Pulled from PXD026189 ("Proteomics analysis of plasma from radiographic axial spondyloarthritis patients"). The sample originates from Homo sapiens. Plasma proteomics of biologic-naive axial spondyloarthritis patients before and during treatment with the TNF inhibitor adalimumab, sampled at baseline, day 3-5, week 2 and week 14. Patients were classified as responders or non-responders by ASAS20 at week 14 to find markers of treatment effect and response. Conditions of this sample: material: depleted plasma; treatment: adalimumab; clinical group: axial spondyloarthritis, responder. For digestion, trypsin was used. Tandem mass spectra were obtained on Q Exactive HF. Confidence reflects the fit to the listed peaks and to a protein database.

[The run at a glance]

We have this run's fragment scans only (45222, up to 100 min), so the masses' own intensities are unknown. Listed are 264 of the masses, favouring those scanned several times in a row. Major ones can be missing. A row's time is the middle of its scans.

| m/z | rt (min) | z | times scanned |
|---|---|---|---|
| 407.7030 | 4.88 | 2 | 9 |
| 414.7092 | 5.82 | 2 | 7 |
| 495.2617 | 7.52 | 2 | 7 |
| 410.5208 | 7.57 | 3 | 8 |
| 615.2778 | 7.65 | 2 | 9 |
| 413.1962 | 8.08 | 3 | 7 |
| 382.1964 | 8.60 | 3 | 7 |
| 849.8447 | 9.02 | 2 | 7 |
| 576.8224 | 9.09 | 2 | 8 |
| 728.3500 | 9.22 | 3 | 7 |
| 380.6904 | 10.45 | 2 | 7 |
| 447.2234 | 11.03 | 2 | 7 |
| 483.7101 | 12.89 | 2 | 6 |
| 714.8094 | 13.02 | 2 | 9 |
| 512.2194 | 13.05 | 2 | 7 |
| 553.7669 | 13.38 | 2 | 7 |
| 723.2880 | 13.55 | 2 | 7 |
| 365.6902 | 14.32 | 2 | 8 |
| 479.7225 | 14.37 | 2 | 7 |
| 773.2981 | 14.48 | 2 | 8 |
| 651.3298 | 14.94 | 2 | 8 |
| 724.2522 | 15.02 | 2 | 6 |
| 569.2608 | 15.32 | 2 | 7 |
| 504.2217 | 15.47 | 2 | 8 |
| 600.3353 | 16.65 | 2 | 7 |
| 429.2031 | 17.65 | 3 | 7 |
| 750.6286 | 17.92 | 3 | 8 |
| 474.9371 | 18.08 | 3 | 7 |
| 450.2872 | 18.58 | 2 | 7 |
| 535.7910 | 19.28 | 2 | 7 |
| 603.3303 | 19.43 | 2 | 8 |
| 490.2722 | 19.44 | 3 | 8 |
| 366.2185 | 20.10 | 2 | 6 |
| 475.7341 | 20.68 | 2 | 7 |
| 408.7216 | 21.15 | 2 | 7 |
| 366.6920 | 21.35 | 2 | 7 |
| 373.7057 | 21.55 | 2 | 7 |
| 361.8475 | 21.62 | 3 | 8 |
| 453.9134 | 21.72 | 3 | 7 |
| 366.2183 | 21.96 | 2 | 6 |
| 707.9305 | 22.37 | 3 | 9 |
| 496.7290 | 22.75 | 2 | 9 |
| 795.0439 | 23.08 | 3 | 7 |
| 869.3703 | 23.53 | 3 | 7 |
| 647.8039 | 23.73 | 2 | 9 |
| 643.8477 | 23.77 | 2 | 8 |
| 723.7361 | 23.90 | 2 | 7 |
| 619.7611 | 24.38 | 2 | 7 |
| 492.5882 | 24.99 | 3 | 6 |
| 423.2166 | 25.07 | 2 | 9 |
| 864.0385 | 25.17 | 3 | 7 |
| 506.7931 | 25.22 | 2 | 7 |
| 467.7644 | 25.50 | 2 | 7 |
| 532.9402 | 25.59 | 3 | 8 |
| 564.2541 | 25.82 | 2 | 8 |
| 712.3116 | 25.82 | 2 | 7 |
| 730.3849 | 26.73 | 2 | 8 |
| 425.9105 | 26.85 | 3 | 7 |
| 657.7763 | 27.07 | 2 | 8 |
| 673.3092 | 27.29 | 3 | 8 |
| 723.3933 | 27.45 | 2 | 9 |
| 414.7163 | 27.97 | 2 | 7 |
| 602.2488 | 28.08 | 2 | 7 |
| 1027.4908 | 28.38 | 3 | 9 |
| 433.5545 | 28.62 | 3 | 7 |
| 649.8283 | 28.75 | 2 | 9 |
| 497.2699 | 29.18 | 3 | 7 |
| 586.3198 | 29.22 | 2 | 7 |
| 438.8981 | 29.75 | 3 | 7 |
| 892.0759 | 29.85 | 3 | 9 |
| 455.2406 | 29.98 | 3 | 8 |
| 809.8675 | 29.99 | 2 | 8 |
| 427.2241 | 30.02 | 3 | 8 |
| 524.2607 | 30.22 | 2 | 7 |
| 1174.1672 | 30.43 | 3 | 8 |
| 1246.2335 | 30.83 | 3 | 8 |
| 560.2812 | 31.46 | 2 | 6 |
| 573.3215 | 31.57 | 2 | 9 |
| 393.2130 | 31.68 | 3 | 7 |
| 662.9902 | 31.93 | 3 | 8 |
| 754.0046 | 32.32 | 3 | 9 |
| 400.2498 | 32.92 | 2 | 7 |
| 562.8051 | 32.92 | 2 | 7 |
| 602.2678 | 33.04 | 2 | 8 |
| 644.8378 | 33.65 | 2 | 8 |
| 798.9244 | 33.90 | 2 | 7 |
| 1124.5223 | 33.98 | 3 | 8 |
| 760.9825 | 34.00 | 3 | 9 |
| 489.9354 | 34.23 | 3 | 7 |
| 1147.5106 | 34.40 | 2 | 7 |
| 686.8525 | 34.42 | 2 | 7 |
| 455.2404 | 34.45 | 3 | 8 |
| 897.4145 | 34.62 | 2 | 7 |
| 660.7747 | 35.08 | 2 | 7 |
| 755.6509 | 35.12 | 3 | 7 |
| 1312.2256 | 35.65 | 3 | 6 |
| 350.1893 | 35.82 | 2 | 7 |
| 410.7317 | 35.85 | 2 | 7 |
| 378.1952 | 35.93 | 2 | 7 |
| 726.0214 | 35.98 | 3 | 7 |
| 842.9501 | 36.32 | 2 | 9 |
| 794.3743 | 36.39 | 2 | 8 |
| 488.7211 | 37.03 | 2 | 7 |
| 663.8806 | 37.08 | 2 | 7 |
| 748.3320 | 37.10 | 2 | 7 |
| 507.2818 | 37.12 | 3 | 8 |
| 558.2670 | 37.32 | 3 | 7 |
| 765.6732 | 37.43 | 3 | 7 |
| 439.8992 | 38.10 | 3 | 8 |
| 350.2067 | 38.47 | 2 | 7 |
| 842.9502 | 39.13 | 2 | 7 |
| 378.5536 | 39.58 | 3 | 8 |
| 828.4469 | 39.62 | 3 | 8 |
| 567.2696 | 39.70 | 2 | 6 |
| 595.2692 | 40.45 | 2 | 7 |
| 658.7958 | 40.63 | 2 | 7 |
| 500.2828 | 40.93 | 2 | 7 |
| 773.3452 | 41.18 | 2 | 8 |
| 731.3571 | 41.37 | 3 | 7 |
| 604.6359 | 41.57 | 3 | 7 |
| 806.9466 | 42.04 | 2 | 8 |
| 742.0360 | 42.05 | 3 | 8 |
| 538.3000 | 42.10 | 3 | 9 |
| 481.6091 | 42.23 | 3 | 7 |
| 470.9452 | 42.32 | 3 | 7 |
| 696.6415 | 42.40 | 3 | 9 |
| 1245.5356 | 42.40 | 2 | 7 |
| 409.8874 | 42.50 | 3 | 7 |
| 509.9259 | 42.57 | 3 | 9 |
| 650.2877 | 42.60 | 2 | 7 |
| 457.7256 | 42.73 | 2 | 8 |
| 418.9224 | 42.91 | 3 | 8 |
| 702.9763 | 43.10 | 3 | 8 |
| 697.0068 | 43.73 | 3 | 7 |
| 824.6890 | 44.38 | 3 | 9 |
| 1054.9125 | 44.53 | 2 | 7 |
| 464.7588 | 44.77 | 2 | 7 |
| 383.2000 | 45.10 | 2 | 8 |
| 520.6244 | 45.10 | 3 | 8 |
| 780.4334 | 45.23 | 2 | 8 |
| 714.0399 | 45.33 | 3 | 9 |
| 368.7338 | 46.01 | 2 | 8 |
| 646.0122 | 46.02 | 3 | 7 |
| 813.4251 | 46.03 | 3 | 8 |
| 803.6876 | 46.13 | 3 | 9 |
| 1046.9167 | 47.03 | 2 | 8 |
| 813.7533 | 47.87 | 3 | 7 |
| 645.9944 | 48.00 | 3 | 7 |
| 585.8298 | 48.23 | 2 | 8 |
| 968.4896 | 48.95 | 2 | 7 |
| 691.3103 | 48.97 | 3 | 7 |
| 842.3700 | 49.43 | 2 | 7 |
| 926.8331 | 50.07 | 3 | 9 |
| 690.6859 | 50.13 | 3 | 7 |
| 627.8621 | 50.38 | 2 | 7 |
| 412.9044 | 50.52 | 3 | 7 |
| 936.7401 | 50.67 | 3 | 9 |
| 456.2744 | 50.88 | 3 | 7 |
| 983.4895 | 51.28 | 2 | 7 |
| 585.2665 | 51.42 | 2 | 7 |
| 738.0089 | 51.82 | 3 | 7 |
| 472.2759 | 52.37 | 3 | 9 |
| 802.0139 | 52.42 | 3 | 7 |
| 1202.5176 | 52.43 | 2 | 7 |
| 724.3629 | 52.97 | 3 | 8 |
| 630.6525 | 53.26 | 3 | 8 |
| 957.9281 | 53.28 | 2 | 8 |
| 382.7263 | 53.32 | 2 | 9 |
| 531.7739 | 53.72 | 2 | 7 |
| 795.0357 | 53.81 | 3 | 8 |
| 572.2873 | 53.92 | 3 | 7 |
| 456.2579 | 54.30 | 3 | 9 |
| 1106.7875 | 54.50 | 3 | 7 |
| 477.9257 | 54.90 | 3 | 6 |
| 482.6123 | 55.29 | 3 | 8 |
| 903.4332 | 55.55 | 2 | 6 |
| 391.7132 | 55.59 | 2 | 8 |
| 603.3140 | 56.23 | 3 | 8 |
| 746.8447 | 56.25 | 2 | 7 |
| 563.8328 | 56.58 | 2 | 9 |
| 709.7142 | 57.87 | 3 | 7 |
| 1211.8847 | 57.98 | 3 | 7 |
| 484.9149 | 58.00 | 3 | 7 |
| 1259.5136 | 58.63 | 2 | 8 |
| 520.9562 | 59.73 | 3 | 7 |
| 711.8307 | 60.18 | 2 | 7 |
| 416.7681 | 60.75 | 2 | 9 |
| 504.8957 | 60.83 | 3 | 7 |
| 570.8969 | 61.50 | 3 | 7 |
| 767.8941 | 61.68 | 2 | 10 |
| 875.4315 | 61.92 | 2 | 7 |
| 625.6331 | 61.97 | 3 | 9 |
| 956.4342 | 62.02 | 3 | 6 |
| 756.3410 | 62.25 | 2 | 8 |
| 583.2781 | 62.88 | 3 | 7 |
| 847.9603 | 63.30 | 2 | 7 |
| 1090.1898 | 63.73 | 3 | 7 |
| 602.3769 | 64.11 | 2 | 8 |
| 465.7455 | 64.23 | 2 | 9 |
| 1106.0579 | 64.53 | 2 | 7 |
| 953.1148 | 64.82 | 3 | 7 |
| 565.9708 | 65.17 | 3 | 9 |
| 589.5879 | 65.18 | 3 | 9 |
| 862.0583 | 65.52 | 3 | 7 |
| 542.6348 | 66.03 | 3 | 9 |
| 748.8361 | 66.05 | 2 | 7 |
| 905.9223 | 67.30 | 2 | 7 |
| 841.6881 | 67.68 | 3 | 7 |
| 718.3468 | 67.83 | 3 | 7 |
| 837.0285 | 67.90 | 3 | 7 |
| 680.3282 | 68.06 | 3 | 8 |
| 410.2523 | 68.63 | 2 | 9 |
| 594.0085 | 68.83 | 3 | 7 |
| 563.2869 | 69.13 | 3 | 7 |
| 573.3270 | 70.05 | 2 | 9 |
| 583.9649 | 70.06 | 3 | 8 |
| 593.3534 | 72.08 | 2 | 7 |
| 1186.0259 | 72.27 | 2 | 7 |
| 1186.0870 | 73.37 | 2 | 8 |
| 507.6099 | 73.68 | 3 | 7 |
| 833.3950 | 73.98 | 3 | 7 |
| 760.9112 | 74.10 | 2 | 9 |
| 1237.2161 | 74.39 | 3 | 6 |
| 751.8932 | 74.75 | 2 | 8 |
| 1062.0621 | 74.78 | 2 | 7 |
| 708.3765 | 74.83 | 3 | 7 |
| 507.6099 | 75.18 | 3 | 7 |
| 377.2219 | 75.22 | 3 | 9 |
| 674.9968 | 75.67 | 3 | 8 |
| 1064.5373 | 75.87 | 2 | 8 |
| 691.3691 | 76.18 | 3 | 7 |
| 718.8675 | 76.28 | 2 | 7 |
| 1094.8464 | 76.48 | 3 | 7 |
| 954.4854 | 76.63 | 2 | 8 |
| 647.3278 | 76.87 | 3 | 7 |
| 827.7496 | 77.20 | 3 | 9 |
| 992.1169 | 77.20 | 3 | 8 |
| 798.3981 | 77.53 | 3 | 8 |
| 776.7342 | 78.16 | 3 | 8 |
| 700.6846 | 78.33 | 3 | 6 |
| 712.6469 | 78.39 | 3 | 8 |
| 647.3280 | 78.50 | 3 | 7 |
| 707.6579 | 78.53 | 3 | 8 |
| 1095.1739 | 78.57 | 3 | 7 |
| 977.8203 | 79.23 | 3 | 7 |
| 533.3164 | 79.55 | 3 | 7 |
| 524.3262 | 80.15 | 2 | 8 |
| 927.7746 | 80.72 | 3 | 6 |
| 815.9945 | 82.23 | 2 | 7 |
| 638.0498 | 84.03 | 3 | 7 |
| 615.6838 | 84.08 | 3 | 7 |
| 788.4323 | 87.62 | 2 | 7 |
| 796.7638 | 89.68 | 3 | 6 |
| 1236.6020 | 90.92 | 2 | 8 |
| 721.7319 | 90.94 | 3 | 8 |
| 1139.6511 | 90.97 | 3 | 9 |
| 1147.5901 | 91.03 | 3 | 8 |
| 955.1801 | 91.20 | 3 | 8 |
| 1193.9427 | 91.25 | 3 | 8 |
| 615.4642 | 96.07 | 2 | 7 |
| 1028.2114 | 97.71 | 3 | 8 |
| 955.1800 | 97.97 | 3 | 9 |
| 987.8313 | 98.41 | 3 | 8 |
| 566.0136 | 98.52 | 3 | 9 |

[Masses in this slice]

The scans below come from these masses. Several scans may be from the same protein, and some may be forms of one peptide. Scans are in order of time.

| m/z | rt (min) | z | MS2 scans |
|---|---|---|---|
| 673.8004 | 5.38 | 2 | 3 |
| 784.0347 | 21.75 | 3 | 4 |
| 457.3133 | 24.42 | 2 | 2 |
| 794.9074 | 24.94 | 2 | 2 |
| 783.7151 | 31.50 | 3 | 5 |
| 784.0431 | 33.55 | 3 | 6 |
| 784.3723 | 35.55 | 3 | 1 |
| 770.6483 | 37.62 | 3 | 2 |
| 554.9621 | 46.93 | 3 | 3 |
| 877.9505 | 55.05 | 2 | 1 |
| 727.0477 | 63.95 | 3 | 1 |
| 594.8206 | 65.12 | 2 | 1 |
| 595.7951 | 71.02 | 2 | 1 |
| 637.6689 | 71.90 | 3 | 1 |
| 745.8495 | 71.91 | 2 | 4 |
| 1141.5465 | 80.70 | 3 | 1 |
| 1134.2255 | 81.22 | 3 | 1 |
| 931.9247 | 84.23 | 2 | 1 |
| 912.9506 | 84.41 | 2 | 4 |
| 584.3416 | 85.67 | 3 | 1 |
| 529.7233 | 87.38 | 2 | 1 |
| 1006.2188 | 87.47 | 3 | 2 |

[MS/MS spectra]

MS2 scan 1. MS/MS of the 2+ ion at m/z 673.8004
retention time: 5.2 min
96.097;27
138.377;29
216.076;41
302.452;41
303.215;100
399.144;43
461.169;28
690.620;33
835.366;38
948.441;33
Top hit: TC[+57.0215]HIQEC[+57.0215]DKR (probable)
Peak labels:
m/z 303.215: y2
m/z 835.366: y6
m/z 948.441: y7
m/z 399.144: b3

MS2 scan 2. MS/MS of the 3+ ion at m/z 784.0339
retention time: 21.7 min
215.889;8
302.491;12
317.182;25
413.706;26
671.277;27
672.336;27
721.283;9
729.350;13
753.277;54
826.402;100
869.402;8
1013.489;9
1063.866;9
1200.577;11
Top hit: not identified

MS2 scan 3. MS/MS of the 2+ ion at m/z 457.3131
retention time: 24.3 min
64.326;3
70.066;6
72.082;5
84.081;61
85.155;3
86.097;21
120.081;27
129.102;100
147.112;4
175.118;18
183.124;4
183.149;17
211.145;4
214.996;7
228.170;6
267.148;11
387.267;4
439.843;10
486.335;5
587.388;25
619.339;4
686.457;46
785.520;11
Top hit: KVVTVLVR (secure)
Peak labels:
m/z 175.118: y1
m/z 387.267: y3
m/z 486.335: y4
m/z 587.388: y5
m/z 686.457: y6
m/z 785.520: y7
m/z 228.170: b2
m/z 211.145: b2-NH3
m/z 72.082: imm(V)
m/z 84.081: imm(K-NH3)
m/z 86.097: imm(L/I)

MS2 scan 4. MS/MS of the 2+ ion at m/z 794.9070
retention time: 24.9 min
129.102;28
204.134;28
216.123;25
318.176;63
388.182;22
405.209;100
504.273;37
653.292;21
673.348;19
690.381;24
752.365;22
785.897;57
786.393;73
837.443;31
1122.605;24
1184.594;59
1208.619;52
Top hit: KDHSGQVFSVVSNGK (secure)
Peak labels:
m/z 204.134: y2
m/z 318.176: y3
m/z 405.209: y4
m/z 504.273: y5
m/z 690.381: y7
m/z 837.443: y8
m/z 1208.619: y12
m/z 673.348: y13²⁺
m/z 653.292: b6
m/z 752.365: b7
m/z 1184.594: b11
m/z 129.102: y1-H2O
m/z 388.182: y4-NH3
m/z 785.897: precursor-H2O²⁺
m/z 786.393: precursor-NH3²⁺

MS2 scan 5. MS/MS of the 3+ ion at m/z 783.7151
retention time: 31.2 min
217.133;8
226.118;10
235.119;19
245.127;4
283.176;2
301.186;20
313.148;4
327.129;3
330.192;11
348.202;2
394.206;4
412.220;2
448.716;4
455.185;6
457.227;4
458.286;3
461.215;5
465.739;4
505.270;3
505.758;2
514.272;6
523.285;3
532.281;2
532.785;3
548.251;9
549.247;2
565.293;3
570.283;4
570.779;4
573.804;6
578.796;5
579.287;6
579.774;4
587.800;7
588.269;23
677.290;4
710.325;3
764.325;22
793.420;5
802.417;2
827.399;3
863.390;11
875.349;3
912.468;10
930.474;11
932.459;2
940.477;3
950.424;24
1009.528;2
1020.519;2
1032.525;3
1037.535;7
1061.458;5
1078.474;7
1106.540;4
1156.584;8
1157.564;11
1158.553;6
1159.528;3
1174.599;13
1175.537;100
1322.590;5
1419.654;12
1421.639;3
Top hit: HPLKPDNQPFPQSVSESC[+57.0215]PGK (secure)
Peak labels:
m/z 301.186: y3
m/z 461.215: y4
m/z 548.251: y5
m/z 677.290: y6
m/z 764.325: y7
m/z 863.390: y8
m/z 950.424: y9
m/z 1078.474: y10
m/z 1175.537: y11
m/z 588.269: y11²⁺
m/z 1322.590: y12
m/z 1419.654: y13
m/z 710.325: y13²⁺
m/z 1106.540: y20²⁺
m/z 235.119: b2
m/z 348.202: b3
m/z 802.417: b7
m/z 930.474: b8
m/z 465.739: b8²⁺
m/z 514.272: b9²⁺
m/z 1174.599: b10
m/z 587.800: b10²⁺
m/z 283.176: y3-H2O
m/z 1061.458: y10-NH3
m/z 330.192: b3-H2O
m/z 458.286: b4-H2O
m/z 912.468: b8-H2O
m/z 457.227: b8-NH3²⁺
m/z 1009.528: b9-H2O
m/z 505.270: b9-H2O²⁺
m/z 505.758: b9-NH3²⁺
m/z 1156.584: b10-H2O
m/z 1157.564: b10-NH3
m/z 578.796: b10-H2O²⁺
m/z 579.287: b10-NH3²⁺
m/z 217.133: internal-PF-CO
m/z 226.118: internal-QP
m/z 245.127: internal-PF
m/z 313.148: internal-PQS
m/z 327.129: internal-PDN
m/z 412.220: internal-PQSV
m/z 455.185: internal-PDNQ

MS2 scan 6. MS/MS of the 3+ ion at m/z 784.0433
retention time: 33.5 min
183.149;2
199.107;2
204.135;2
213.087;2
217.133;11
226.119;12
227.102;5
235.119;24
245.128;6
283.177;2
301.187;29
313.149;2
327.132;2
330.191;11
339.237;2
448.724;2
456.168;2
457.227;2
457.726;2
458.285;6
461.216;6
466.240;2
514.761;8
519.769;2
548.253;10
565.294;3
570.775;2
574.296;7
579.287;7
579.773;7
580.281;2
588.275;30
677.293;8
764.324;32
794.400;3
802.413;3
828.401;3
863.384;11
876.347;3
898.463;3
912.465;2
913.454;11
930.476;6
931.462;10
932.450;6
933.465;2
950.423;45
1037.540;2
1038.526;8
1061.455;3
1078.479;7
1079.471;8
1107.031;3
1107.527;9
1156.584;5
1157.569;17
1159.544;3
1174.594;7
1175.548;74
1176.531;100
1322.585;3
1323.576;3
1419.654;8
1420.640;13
Top hit: HPLKPDNQ[+0.9840]PFPQSVSESC[+57.0215]PGK (uncertain) or HPLKPDNQPFPQ[+0.9840]SVSESC[+57.0215]PGK (outside chance) or HPLKPDN[+0.9840]QPFPQSVSESC[+57.0215]PGK (outside chance) or HPLKPDNQPFPQSVSESC[+57.0215]PGK picked at isotope +1 (outside chance)
Peak labels for the first candidate:
m/z 204.135: y2
m/z 301.187: y3
m/z 461.216: y4
m/z 548.253: y5
m/z 677.293: y6
m/z 764.324: y7
m/z 863.384: y8
m/z 950.423: y9
m/z 1078.479: y10
m/z 1175.548: y11
m/z 588.275: y11²⁺
m/z 1322.585: y12
m/z 1419.654: y13
m/z 1107.031: y20²⁺
m/z 235.119: b2
m/z 802.413: b7
m/z 931.462: b8
m/z 466.240: b8²⁺
m/z 514.761: b9²⁺
m/z 283.177: y3-H2O
m/z 1061.455: y10-NH3
m/z 330.191: b3-H2O
m/z 458.285: b4-H2O
m/z 913.454: b8-H2O
m/z 457.227: b8-H2O²⁺
m/z 457.726: b8-NH3²⁺
m/z 1157.569: b10-H2O
m/z 579.287: b10-H2O²⁺
m/z 579.773: b10-NH3²⁺
m/z 828.401: b15-H2O²⁺
m/z 199.107: internal-Q[+0.9840]P-CO
m/z 213.087: internal-PD
m/z 217.133: internal-PF-CO
m/z 226.119: internal-PQ
m/z 227.102: internal-Q[+0.9840]P
m/z 245.128: internal-PF
m/z 313.149: internal-PQS
m/z 327.132: internal-PDN
m/z 339.237: internal-PLK

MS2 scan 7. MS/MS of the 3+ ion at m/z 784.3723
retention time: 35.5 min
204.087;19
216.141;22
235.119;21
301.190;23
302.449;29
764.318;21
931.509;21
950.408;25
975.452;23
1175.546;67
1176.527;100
Top hit: HPLKPDNQ[+0.9840]PFPQ[+0.9840]SVSESC[+57.0215]PGK (outside chance) or HPLKPDN[+0.9840]QPFPQ[+0.9840]SVSESC[+57.0215]PGK (outside chance) or HPLKPDN[+0.9840]Q[+0.9840]PFPQSVSESC[+57.0215]PGK (outside chance) or HPLKPDN[+0.9840]QPFPQSVSESC[+57.0215]PGK picked at isotope +1 (outside chance)
Peak labels for the first candidate:
m/z 301.190: y3
m/z 764.318: y7
m/z 950.408: y9
m/z 1176.527: y11
m/z 235.119: b2

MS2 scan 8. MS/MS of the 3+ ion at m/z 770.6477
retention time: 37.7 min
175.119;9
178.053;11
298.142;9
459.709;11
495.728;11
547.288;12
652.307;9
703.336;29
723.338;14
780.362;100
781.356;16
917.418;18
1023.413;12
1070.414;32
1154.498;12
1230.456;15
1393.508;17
Top hit: C[+57.0215]TDDVRPQ[-17.0265]DC[+57.0215]YHGAGEQYR (outside chance)
Peak labels:
m/z 175.119: y1
m/z 298.142: y4²⁺
m/z 652.307: y5
m/z 723.338: y6
m/z 780.362: y7
m/z 917.418: y8
m/z 1070.414: b9
m/z 1230.456: b10
m/z 1393.508: b11

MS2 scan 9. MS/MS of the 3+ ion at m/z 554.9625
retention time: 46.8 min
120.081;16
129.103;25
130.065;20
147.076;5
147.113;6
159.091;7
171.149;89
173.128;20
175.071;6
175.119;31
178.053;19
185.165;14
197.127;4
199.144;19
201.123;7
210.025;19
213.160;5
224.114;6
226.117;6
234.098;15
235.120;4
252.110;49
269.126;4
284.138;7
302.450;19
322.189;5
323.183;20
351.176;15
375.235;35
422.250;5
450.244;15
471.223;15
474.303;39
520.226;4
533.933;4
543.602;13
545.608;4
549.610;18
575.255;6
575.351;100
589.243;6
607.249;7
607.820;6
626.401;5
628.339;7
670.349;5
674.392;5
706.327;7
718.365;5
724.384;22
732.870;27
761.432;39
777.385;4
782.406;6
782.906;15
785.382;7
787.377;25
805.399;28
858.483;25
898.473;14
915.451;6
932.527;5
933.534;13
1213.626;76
Top hit: VVGGHPGNSPWTVSLR (secure)
Peak labels:
m/z 175.119: y1
m/z 375.235: y3
m/z 474.303: y4
m/z 575.351: y5
m/z 761.432: y6
m/z 858.483: y7
m/z 1213.626: y11
m/z 732.870: y14²⁺
m/z 782.406: y15²⁺
m/z 199.144: b2
m/z 450.244: b5
m/z 718.365: b8
m/z 805.399: b9
m/z 787.377: b9-H2O
m/z 171.149: a2
m/z 422.250: a5
m/z 173.128: internal-TV-CO
m/z 201.123: internal-TV
m/z 235.120: internal-HP
m/z 252.110: internal-GGH
m/z 269.126: internal-PGN
m/z 284.138: internal-PW
m/z 351.176: internal-VGGH
m/z 159.091: imm(W)

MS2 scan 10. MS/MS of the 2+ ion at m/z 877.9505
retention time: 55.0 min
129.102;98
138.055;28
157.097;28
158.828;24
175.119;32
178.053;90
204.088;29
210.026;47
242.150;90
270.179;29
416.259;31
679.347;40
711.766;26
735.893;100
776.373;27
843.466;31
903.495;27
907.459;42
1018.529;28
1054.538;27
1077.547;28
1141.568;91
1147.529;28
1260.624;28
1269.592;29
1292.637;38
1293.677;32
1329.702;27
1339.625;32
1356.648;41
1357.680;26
Top hit: GVLQSQSFSGM[+15.9949]TVLQR picked at isotope +1 (secure)
Peak labels:
m/z 175.119: y1
m/z 416.259: y3
m/z 907.459: y8
m/z 1054.538: y9
m/z 1141.568: y10
m/z 1356.648: y12
m/z 157.097: b2
m/z 270.179: b3
m/z 843.466: y8-CH4SO
m/z 1339.625: y12-NH3
m/z 129.102: a2

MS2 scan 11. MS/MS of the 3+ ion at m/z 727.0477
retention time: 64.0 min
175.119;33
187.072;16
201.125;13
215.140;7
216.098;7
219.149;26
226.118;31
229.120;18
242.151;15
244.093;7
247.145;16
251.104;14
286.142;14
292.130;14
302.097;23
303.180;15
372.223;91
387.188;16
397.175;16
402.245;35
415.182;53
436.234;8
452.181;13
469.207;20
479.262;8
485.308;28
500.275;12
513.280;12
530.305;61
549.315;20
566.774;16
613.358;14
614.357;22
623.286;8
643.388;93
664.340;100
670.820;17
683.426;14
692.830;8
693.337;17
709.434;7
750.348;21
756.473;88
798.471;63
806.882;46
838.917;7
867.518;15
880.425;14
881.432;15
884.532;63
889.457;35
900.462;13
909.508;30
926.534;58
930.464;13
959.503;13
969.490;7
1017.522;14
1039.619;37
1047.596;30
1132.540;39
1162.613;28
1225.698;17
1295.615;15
Top hit: GQIHLDPQQDYQLLQVQR (secure)
Peak labels:
m/z 175.119: y1
m/z 303.180: y2
m/z 402.245: y3
m/z 530.305: y4
m/z 643.388: y5
m/z 756.473: y6
m/z 884.532: y7
m/z 1047.596: y8
m/z 1162.613: y9
m/z 436.234: b4
m/z 549.315: b5
m/z 664.340: b6
m/z 889.457: b8
m/z 1017.522: b9
m/z 1132.540: b10
m/z 566.774: b10²⁺
m/z 1295.615: b11
m/z 513.280: y4-NH3
m/z 867.518: y7-NH3
m/z 930.464: b16-NH3²⁺
m/z 201.125: internal-LD-CO
m/z 216.098: internal-QD-CO
m/z 226.118: internal-PQ
m/z 229.120: internal-LD
m/z 242.151: internal-QI
m/z 244.093: internal-QD
m/z 292.130: internal-YQ
m/z 469.207: internal-DPQQ
m/z 479.262: internal-IHLD

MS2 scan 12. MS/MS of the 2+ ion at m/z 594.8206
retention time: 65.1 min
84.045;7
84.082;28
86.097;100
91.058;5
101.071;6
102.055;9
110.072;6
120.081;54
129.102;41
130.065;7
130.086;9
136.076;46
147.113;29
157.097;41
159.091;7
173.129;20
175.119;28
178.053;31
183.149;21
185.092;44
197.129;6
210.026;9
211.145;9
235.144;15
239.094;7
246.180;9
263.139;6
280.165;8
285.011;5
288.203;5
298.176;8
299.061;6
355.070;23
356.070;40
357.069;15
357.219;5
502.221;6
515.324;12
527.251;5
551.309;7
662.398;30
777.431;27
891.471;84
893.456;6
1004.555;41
Top hit: SPLNDFQVLR (secure)
Peak labels:
m/z 175.119: y1
m/z 288.203: y2
m/z 515.324: y4
m/z 662.398: y5
m/z 777.431: y6
m/z 891.471: y7
m/z 1004.555: y8
m/z 551.309: y9²⁺
m/z 185.092: b2
m/z 298.176: b3
m/z 527.251: b5
m/z 280.165: b3-H2O
m/z 157.097: a2
m/z 183.149: internal-PL-CO
m/z 211.145: internal-PL
m/z 84.045: imm(Q-NH3)
m/z 86.097: imm(L/I)
m/z 101.071: imm(Q)
m/z 120.081: imm(F)

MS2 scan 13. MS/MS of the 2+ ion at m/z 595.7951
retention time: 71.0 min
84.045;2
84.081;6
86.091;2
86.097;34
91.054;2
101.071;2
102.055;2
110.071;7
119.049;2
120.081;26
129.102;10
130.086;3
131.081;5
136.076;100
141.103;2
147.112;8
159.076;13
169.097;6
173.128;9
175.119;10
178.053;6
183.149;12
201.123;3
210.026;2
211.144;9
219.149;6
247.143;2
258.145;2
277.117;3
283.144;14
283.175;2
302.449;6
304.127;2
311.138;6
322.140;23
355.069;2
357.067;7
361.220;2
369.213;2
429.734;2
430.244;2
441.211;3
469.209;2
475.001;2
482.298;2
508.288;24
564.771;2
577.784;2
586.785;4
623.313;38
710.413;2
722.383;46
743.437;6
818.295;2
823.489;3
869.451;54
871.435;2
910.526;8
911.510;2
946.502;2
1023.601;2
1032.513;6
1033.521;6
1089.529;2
Top hit: TGYFVDFSVR (secure)
Peak labels:
m/z 175.119: y1
m/z 361.220: y3
m/z 508.288: y4
m/z 623.313: y5
m/z 722.383: y6
m/z 869.451: y7
m/z 1032.513: y8
m/z 1089.529: y9
m/z 159.076: b2
m/z 322.140: b3
m/z 469.209: b4
m/z 304.127: b3-H2O
m/z 131.081: a2
m/z 441.211: a4
m/z 586.785: precursor-H2O²⁺
m/z 219.149: internal-FV-CO
m/z 247.143: internal-FV
m/z 283.144: internal-YF-CO
m/z 311.138: internal-YF
m/z 120.081: imm(F)
m/z 136.076: imm(Y)
m/z 1033.521: y8 iso1

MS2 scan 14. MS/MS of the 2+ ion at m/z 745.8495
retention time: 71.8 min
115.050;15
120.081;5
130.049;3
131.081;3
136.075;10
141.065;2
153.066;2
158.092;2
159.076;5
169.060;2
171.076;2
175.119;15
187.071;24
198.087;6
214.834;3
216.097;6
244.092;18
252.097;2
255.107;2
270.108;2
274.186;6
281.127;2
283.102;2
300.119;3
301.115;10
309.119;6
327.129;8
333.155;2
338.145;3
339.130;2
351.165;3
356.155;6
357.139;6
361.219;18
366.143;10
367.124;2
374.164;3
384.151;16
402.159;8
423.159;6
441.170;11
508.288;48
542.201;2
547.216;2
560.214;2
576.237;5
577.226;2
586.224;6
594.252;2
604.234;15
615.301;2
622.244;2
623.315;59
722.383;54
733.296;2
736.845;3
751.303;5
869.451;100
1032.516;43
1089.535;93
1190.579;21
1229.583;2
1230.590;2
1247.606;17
Relative to scan 13, this peptide measures about 300.11 Da heavier. Shared peaks include scan 13's y1, y3, y4, y5, y6, y7, y8 and y9. Shifted by that mass: scan 13's b3 to 622.244 (b7 here).
Top hit: GGEGTGYFVDFSVR (secure)
Peak labels:
m/z 175.119: y1
m/z 274.186: y2
m/z 361.219: y3
m/z 508.288: y4
m/z 623.315: y5
m/z 722.383: y6
m/z 869.451: y7
m/z 1032.516: y8
m/z 1089.535: y9
m/z 1190.579: y10
m/z 1247.606: y11
m/z 115.050: b2
m/z 244.092: b3
m/z 301.115: b4
m/z 402.159: b5
m/z 622.244: b7
m/z 158.092: y1-NH3
m/z 1229.583: y11-H2O
m/z 615.301: y11-H2O²⁺
m/z 283.102: b4-H2O
m/z 384.151: b5-H2O
m/z 441.170: b6-H2O
m/z 604.234: b7-H2O
m/z 751.303: b8-H2O
m/z 216.097: a3
m/z 374.164: a5
m/z 594.252: a7
m/z 736.845: precursor-H2O²⁺
m/z 131.081: internal-GT-CO
m/z 141.065: internal-GT-H2O
m/z 159.076: internal-GT
m/z 169.060: internal-GE-H2O
m/z 187.071: internal-GE
m/z 120.081: imm(F)
m/z 136.075: imm(Y)
m/z 1230.590: y11-H2O iso1

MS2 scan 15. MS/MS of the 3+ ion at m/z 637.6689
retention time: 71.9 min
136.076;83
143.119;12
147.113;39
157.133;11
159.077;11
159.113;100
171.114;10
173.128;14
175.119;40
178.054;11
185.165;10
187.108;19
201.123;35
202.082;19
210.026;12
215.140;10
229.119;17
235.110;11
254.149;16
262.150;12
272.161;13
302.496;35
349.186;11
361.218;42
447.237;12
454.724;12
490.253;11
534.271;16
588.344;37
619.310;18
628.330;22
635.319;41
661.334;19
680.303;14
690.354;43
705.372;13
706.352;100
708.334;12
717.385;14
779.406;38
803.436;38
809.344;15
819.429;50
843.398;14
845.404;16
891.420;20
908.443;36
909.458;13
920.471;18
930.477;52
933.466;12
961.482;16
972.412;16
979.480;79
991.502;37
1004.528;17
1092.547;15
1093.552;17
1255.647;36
Top hit: QHVVSVEEALLATGQW[+15.9949]K (probable)
Peak labels:
m/z 147.113: y1
m/z 349.186: y2
m/z 534.271: y4
m/z 635.319: y5
m/z 706.352: y6
m/z 819.429: y7
m/z 779.406: b7
m/z 908.443: b8
m/z 454.724: b8²⁺
m/z 979.480: b9
m/z 490.253: b9²⁺
m/z 447.237: b4-NH3
m/z 891.420: b8-NH3
m/z 961.482: b9-H2O

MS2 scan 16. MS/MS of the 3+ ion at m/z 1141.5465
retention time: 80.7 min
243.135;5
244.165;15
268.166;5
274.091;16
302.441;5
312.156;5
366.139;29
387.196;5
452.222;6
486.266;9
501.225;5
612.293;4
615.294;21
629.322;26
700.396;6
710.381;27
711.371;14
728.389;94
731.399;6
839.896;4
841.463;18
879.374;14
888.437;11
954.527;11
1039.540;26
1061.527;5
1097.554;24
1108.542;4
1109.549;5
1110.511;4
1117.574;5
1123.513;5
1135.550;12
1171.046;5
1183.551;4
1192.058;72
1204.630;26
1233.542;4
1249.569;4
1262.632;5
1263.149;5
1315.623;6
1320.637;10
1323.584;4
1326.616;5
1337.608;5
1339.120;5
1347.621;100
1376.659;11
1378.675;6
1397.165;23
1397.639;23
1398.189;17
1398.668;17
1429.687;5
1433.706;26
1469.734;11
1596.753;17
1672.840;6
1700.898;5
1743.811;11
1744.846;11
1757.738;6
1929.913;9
Top hit: IEGSDKVPVDPATYGQFYGGDSYIILYNYR, carrying a sodium ion in place of a proton (+21.982 Da) at an undetermined site (uncertain)
Peak labels:
m/z 452.222: y3
m/z 615.294: y4
m/z 841.463: y6
m/z 954.527: y7
m/z 1204.630: y9
m/z 1376.659: y11
m/z 1433.706: y12
m/z 1596.753: y13
m/z 1743.811: y14
m/z 1249.569: y21²⁺
m/z 1347.621: y23²⁺
m/z 1397.165: y24²⁺
m/z 243.135: b2
m/z 1123.513: y19-H2O²⁺
m/z 612.293: b6-H2O
m/z 711.371: b7-H2O
m/z 1339.120: b25-H2O²⁺
m/z 1135.550: precursor-H2O³⁺

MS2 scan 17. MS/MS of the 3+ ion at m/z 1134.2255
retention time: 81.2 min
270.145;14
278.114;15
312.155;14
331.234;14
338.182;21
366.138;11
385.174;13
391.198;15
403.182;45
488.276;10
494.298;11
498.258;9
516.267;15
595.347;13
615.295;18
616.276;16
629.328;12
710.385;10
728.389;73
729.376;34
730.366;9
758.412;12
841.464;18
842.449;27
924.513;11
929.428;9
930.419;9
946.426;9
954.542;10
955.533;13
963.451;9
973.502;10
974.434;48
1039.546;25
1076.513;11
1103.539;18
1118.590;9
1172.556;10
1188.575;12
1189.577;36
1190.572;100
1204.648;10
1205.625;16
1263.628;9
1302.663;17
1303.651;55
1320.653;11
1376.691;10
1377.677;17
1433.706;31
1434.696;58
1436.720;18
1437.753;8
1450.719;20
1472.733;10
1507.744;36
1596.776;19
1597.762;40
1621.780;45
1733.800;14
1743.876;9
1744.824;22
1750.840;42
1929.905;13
Top hit: unknown

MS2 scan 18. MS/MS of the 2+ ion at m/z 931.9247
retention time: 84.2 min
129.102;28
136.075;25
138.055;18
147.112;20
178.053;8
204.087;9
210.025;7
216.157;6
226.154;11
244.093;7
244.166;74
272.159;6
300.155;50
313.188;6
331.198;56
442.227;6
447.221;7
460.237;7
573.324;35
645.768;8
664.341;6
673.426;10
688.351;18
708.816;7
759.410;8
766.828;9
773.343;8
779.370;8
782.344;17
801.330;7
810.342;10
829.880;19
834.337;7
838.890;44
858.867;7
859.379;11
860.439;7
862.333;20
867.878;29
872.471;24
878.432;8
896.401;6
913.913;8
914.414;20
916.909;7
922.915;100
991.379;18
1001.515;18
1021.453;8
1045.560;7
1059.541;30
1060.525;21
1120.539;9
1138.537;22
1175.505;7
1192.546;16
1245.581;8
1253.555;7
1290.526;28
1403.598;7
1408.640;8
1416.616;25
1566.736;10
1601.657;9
Top hit: ADLFYDVEALDLESPK plus a calcium ion in place of two protons (+37.947 Da), site not determined (probable)
Peak labels:
m/z 147.112: y1
m/z 244.166: y2
m/z 331.198: y3
m/z 460.237: y4
m/z 573.324: y5
m/z 688.351: y6
m/z 872.471: y8
m/z 1001.515: y9
m/z 1253.555: y11
m/z 1416.616: y12
m/z 708.816: y12²⁺
m/z 782.344: y13²⁺
m/z 838.890: y14²⁺
m/z 896.401: y15²⁺
m/z 300.155: b3
m/z 447.221: b4
m/z 862.333: b7
m/z 991.379: b8
m/z 1175.505: b10
m/z 1290.526: b11
m/z 1403.598: b12
m/z 129.102: y1-H2O
m/z 226.154: y2-H2O
m/z 313.188: y3-H2O
m/z 442.227: y4-H2O
m/z 773.343: y13-H2O²⁺
m/z 829.880: y14-H2O²⁺
m/z 1601.657: b14-H2O
m/z 272.159: a3
m/z 834.337: a7
m/z 922.915: precursor-H2O²⁺
m/z 136.075: imm(Y)

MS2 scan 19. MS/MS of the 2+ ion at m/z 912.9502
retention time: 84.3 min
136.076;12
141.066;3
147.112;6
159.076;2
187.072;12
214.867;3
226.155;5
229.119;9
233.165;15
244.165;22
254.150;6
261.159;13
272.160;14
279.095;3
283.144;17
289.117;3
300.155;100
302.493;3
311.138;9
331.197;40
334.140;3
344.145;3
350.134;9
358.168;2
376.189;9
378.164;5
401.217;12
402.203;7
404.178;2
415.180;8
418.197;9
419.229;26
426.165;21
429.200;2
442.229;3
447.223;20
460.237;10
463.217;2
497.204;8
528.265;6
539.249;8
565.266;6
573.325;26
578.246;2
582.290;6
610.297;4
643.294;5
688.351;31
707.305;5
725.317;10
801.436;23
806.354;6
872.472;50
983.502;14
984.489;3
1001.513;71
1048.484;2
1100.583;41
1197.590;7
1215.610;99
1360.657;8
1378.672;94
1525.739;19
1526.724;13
Compared with scan 18, this peptide measures about 37.95 Da lighter. Recurring here: scan 18's y1, y2, y3, y4, y5, y6, y8 and y9. Shifted by that mass: scan 18's y11 to 1215.610, y12 to 1378.672.
Top hit: ADLFYDVEALDLESPK (secure)
Peak labels:
m/z 147.112: y1
m/z 244.165: y2
m/z 331.197: y3
m/z 460.237: y4
m/z 573.325: y5
m/z 688.351: y6
m/z 801.436: y7
m/z 872.472: y8
m/z 1001.513: y9
m/z 1100.583: y10
m/z 1215.610: y11
m/z 1378.672: y12
m/z 1525.739: y13
m/z 187.072: b2
m/z 300.155: b3
m/z 447.223: b4
m/z 725.317: b6
m/z 226.155: y2-H2O
m/z 442.229: y4-H2O
m/z 983.502: y9-H2O
m/z 984.489: y9-NH3
m/z 1197.590: y11-H2O
m/z 1360.657: y12-H2O
m/z 707.305: b6-H2O
m/z 159.076: a2
m/z 272.160: a3
m/z 419.229: a4
m/z 229.119: internal-DL
m/z 233.165: internal-LF-CO
m/z 261.159: internal-LF
m/z 279.095: internal-YD
m/z 283.144: internal-FY-CO
m/z 311.138: internal-FY
m/z 344.145: internal-DVE
m/z 376.189: internal-DLF
m/z 378.164: internal-YDV
m/z 415.180: internal-DVEA
m/z 426.165: internal-FYD
m/z 429.200: internal-EALD
m/z 539.249: internal-DLFY
m/z 136.076: imm(Y)

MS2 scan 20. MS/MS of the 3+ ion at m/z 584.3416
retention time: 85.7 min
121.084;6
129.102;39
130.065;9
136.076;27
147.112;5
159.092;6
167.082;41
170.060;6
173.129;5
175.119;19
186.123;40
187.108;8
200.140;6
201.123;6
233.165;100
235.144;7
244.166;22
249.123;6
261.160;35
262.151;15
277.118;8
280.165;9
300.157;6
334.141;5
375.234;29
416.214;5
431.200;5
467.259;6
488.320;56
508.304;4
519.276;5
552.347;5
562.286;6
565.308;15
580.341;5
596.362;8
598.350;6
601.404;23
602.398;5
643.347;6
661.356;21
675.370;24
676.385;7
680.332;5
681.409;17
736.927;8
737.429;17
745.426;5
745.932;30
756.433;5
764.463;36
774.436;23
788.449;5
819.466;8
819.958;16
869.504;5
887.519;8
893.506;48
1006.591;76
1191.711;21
Top hit: LFQ[+0.9840]GLGKLEYLLLSR (secure)
Peak labels:
m/z 175.119: y1
m/z 262.151: y2
m/z 375.234: y3
m/z 488.320: y4
m/z 601.404: y5
m/z 764.463: y6
m/z 893.506: y7
m/z 1006.591: y8
m/z 1191.711: y10
m/z 596.362: y10²⁺
m/z 681.409: y12²⁺
m/z 745.932: y13²⁺
m/z 819.466: y14²⁺
m/z 261.160: b2
m/z 745.426: b7
m/z 737.429: y13-NH3²⁺
m/z 736.927: b13-NH3²⁺
m/z 233.165: a2
m/z 173.129: internal-LS-CO
m/z 186.123: internal-GK
m/z 201.123: internal-LS
m/z 249.123: internal-FQ[+0.9840]-CO
m/z 277.118: internal-FQ[+0.9840]
m/z 300.157: internal-Q[+0.9840]GL
m/z 334.141: internal-FQ[+0.9840]G
m/z 136.076: imm(Y)

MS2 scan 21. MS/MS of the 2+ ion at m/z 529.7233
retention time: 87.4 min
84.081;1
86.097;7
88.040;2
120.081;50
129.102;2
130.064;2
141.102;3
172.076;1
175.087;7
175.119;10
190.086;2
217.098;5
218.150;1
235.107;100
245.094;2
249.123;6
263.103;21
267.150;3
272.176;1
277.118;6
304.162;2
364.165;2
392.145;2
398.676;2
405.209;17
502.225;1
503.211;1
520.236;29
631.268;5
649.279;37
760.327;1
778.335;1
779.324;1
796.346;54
Top hit: DFFEDTER (secure)
Peak labels:
m/z 175.119: y1
m/z 304.162: y2
m/z 405.209: y3
m/z 520.236: y4
m/z 649.279: y5
m/z 796.346: y6
m/z 398.676: y6²⁺
m/z 263.103: b2
m/z 502.225: y4-H2O
m/z 503.211: y4-NH3
m/z 631.268: y5-H2O
m/z 778.335: y6-H2O
m/z 779.324: y6-NH3
m/z 245.094: b2-H2O
m/z 88.040: a1
m/z 235.107: a2
m/z 249.123: internal-FE-CO
m/z 277.118: internal-FE
m/z 392.145: internal-FED
m/z 120.081: imm(F)

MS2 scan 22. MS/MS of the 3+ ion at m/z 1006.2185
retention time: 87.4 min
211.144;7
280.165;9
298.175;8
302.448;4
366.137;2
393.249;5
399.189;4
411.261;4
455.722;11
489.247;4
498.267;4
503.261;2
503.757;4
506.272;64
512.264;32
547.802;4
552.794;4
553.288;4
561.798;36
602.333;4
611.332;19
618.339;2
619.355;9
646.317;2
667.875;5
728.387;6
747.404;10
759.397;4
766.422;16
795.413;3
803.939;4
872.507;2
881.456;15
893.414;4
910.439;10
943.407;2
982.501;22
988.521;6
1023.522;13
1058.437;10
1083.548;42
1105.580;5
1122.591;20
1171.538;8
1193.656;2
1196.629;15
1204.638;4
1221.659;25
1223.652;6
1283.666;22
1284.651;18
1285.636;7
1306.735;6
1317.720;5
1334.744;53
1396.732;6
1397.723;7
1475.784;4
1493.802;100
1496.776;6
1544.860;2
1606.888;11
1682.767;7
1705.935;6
Top hit: PRVSQMLILTPFQGQGHGAQLLETVHR picked at isotope +3 (outside chance) or GVIQ[+0.9840]VAGITEVSTINAKEIMQLLMKGNR picked at isotope +2 (outside chance) or GVIQVAGITEVSTIN[+0.9840]AKEIMQLLMKGNR picked at isotope +2 (outside chance)
Peak labels for the first candidate:
m/z 1317.720: y12
m/z 988.521: y18²⁺
m/z 1223.652: y22²⁺
m/z 795.413: b7-NH3
m/z 1493.802: b13-H2O
m/z 747.404: b13-H2O²⁺

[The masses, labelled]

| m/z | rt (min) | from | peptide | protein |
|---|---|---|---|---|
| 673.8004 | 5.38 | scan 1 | TC[+57.0215]HIQEC[+57.0215]DKR | THBS1 |
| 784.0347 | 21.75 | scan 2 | unlabelled | - |
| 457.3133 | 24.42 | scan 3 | KVVTVLVR | DBH |
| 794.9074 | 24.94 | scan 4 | KDHSGQVFSVVSNGK | THBS1 |
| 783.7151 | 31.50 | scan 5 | HPLKPDNQPFPQSVSESC[+57.0215]PGK | HRG |
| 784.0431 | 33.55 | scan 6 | HPLKPDNQ[+0.9840]PFPQSVSESC[+57.0215]PGK (modification uncertain) | HRG |
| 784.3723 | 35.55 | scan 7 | HPLKPDNQ[+0.9840]PFPQ[+0.9840]SVSESC[+57.0215]PGK (only a guess) | HRG, if the peptide is right |
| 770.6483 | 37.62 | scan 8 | C[+57.0215]TDDVRPQ[-17.0265]DC[+57.0215]YHGAGEQYR (only a guess) | MST1 (or a close relative), if the peptide is right |
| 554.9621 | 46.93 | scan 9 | VVGGHPGNSPWTVSLR | MST1 |
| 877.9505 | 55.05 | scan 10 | GVLQSQSFSGM[+15.9949]TVLQR picked at isotope +1 | GP5 |
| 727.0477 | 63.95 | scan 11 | GQIHLDPQQDYQLLQVQR | DBH |
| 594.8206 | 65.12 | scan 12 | SPLNDFQVLR | MST1 |
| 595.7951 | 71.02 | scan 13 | TGYFVDFSVR | HRG |
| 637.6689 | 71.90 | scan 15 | QHVVSVEEALLATGQW[+15.9949]K | THBS1 |
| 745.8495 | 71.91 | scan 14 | GGEGTGYFVDFSVR | HRG |
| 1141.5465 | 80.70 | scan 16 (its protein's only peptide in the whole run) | IEGSDKVPVDPATYGQFYGGDSYIILYNYR with a sodium ion in place of a proton (+21.982 Da) (unlocalised) (only a guess) | GSN of Bos taurus, a contaminant, if the peptide is right (rests on one peptide) |
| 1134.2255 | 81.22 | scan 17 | unlabelled | - |
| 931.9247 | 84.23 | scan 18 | ADLFYDVEALDLESPK and a calcium ion in place of two protons (+37.947 Da), position not fixed by the fragments | HRG |
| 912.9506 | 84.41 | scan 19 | ADLFYDVEALDLESPK | HRG |
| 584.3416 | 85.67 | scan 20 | LFQ[+0.9840]GLGKLEYLLLSR | IGFALS |
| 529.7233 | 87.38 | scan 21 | DFFEDTER | HRG |
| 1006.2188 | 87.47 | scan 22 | PRVSQMLILTPFQGQGHGAQLLETVHR picked at isotope +3 (only a guess) | - |

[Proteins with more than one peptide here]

- Scans 1, 4 and 15: 3 peptides of Thrombospondin-1 (THBS1, P07996). These scans cover residues 110-124, 138-154 and 422-431 of its 1170 residues.
- Scans 3 and 11: 2 peptides of Dopamine beta-hydroxylase (DBH, P09172). These scans cover residues 121-138 and 419-426 of its 617 residues.
- Scans 5, 6, 13, 14, 18, 19 and 21: 5 peptides of Histidine-rich glycoprotein (HRG, P04196). These scans cover residues 146-153, 188-201, 220-235 and 487-507 of its 525 residues. Scan 7 may belong here too.
- Scans 9 and 12: 2 peptides of Hepatocyte growth factor-like protein (MST1, P26927). These scans cover residues 21-30 and 484-499 of its 711 residues. Scan 8 may belong here too.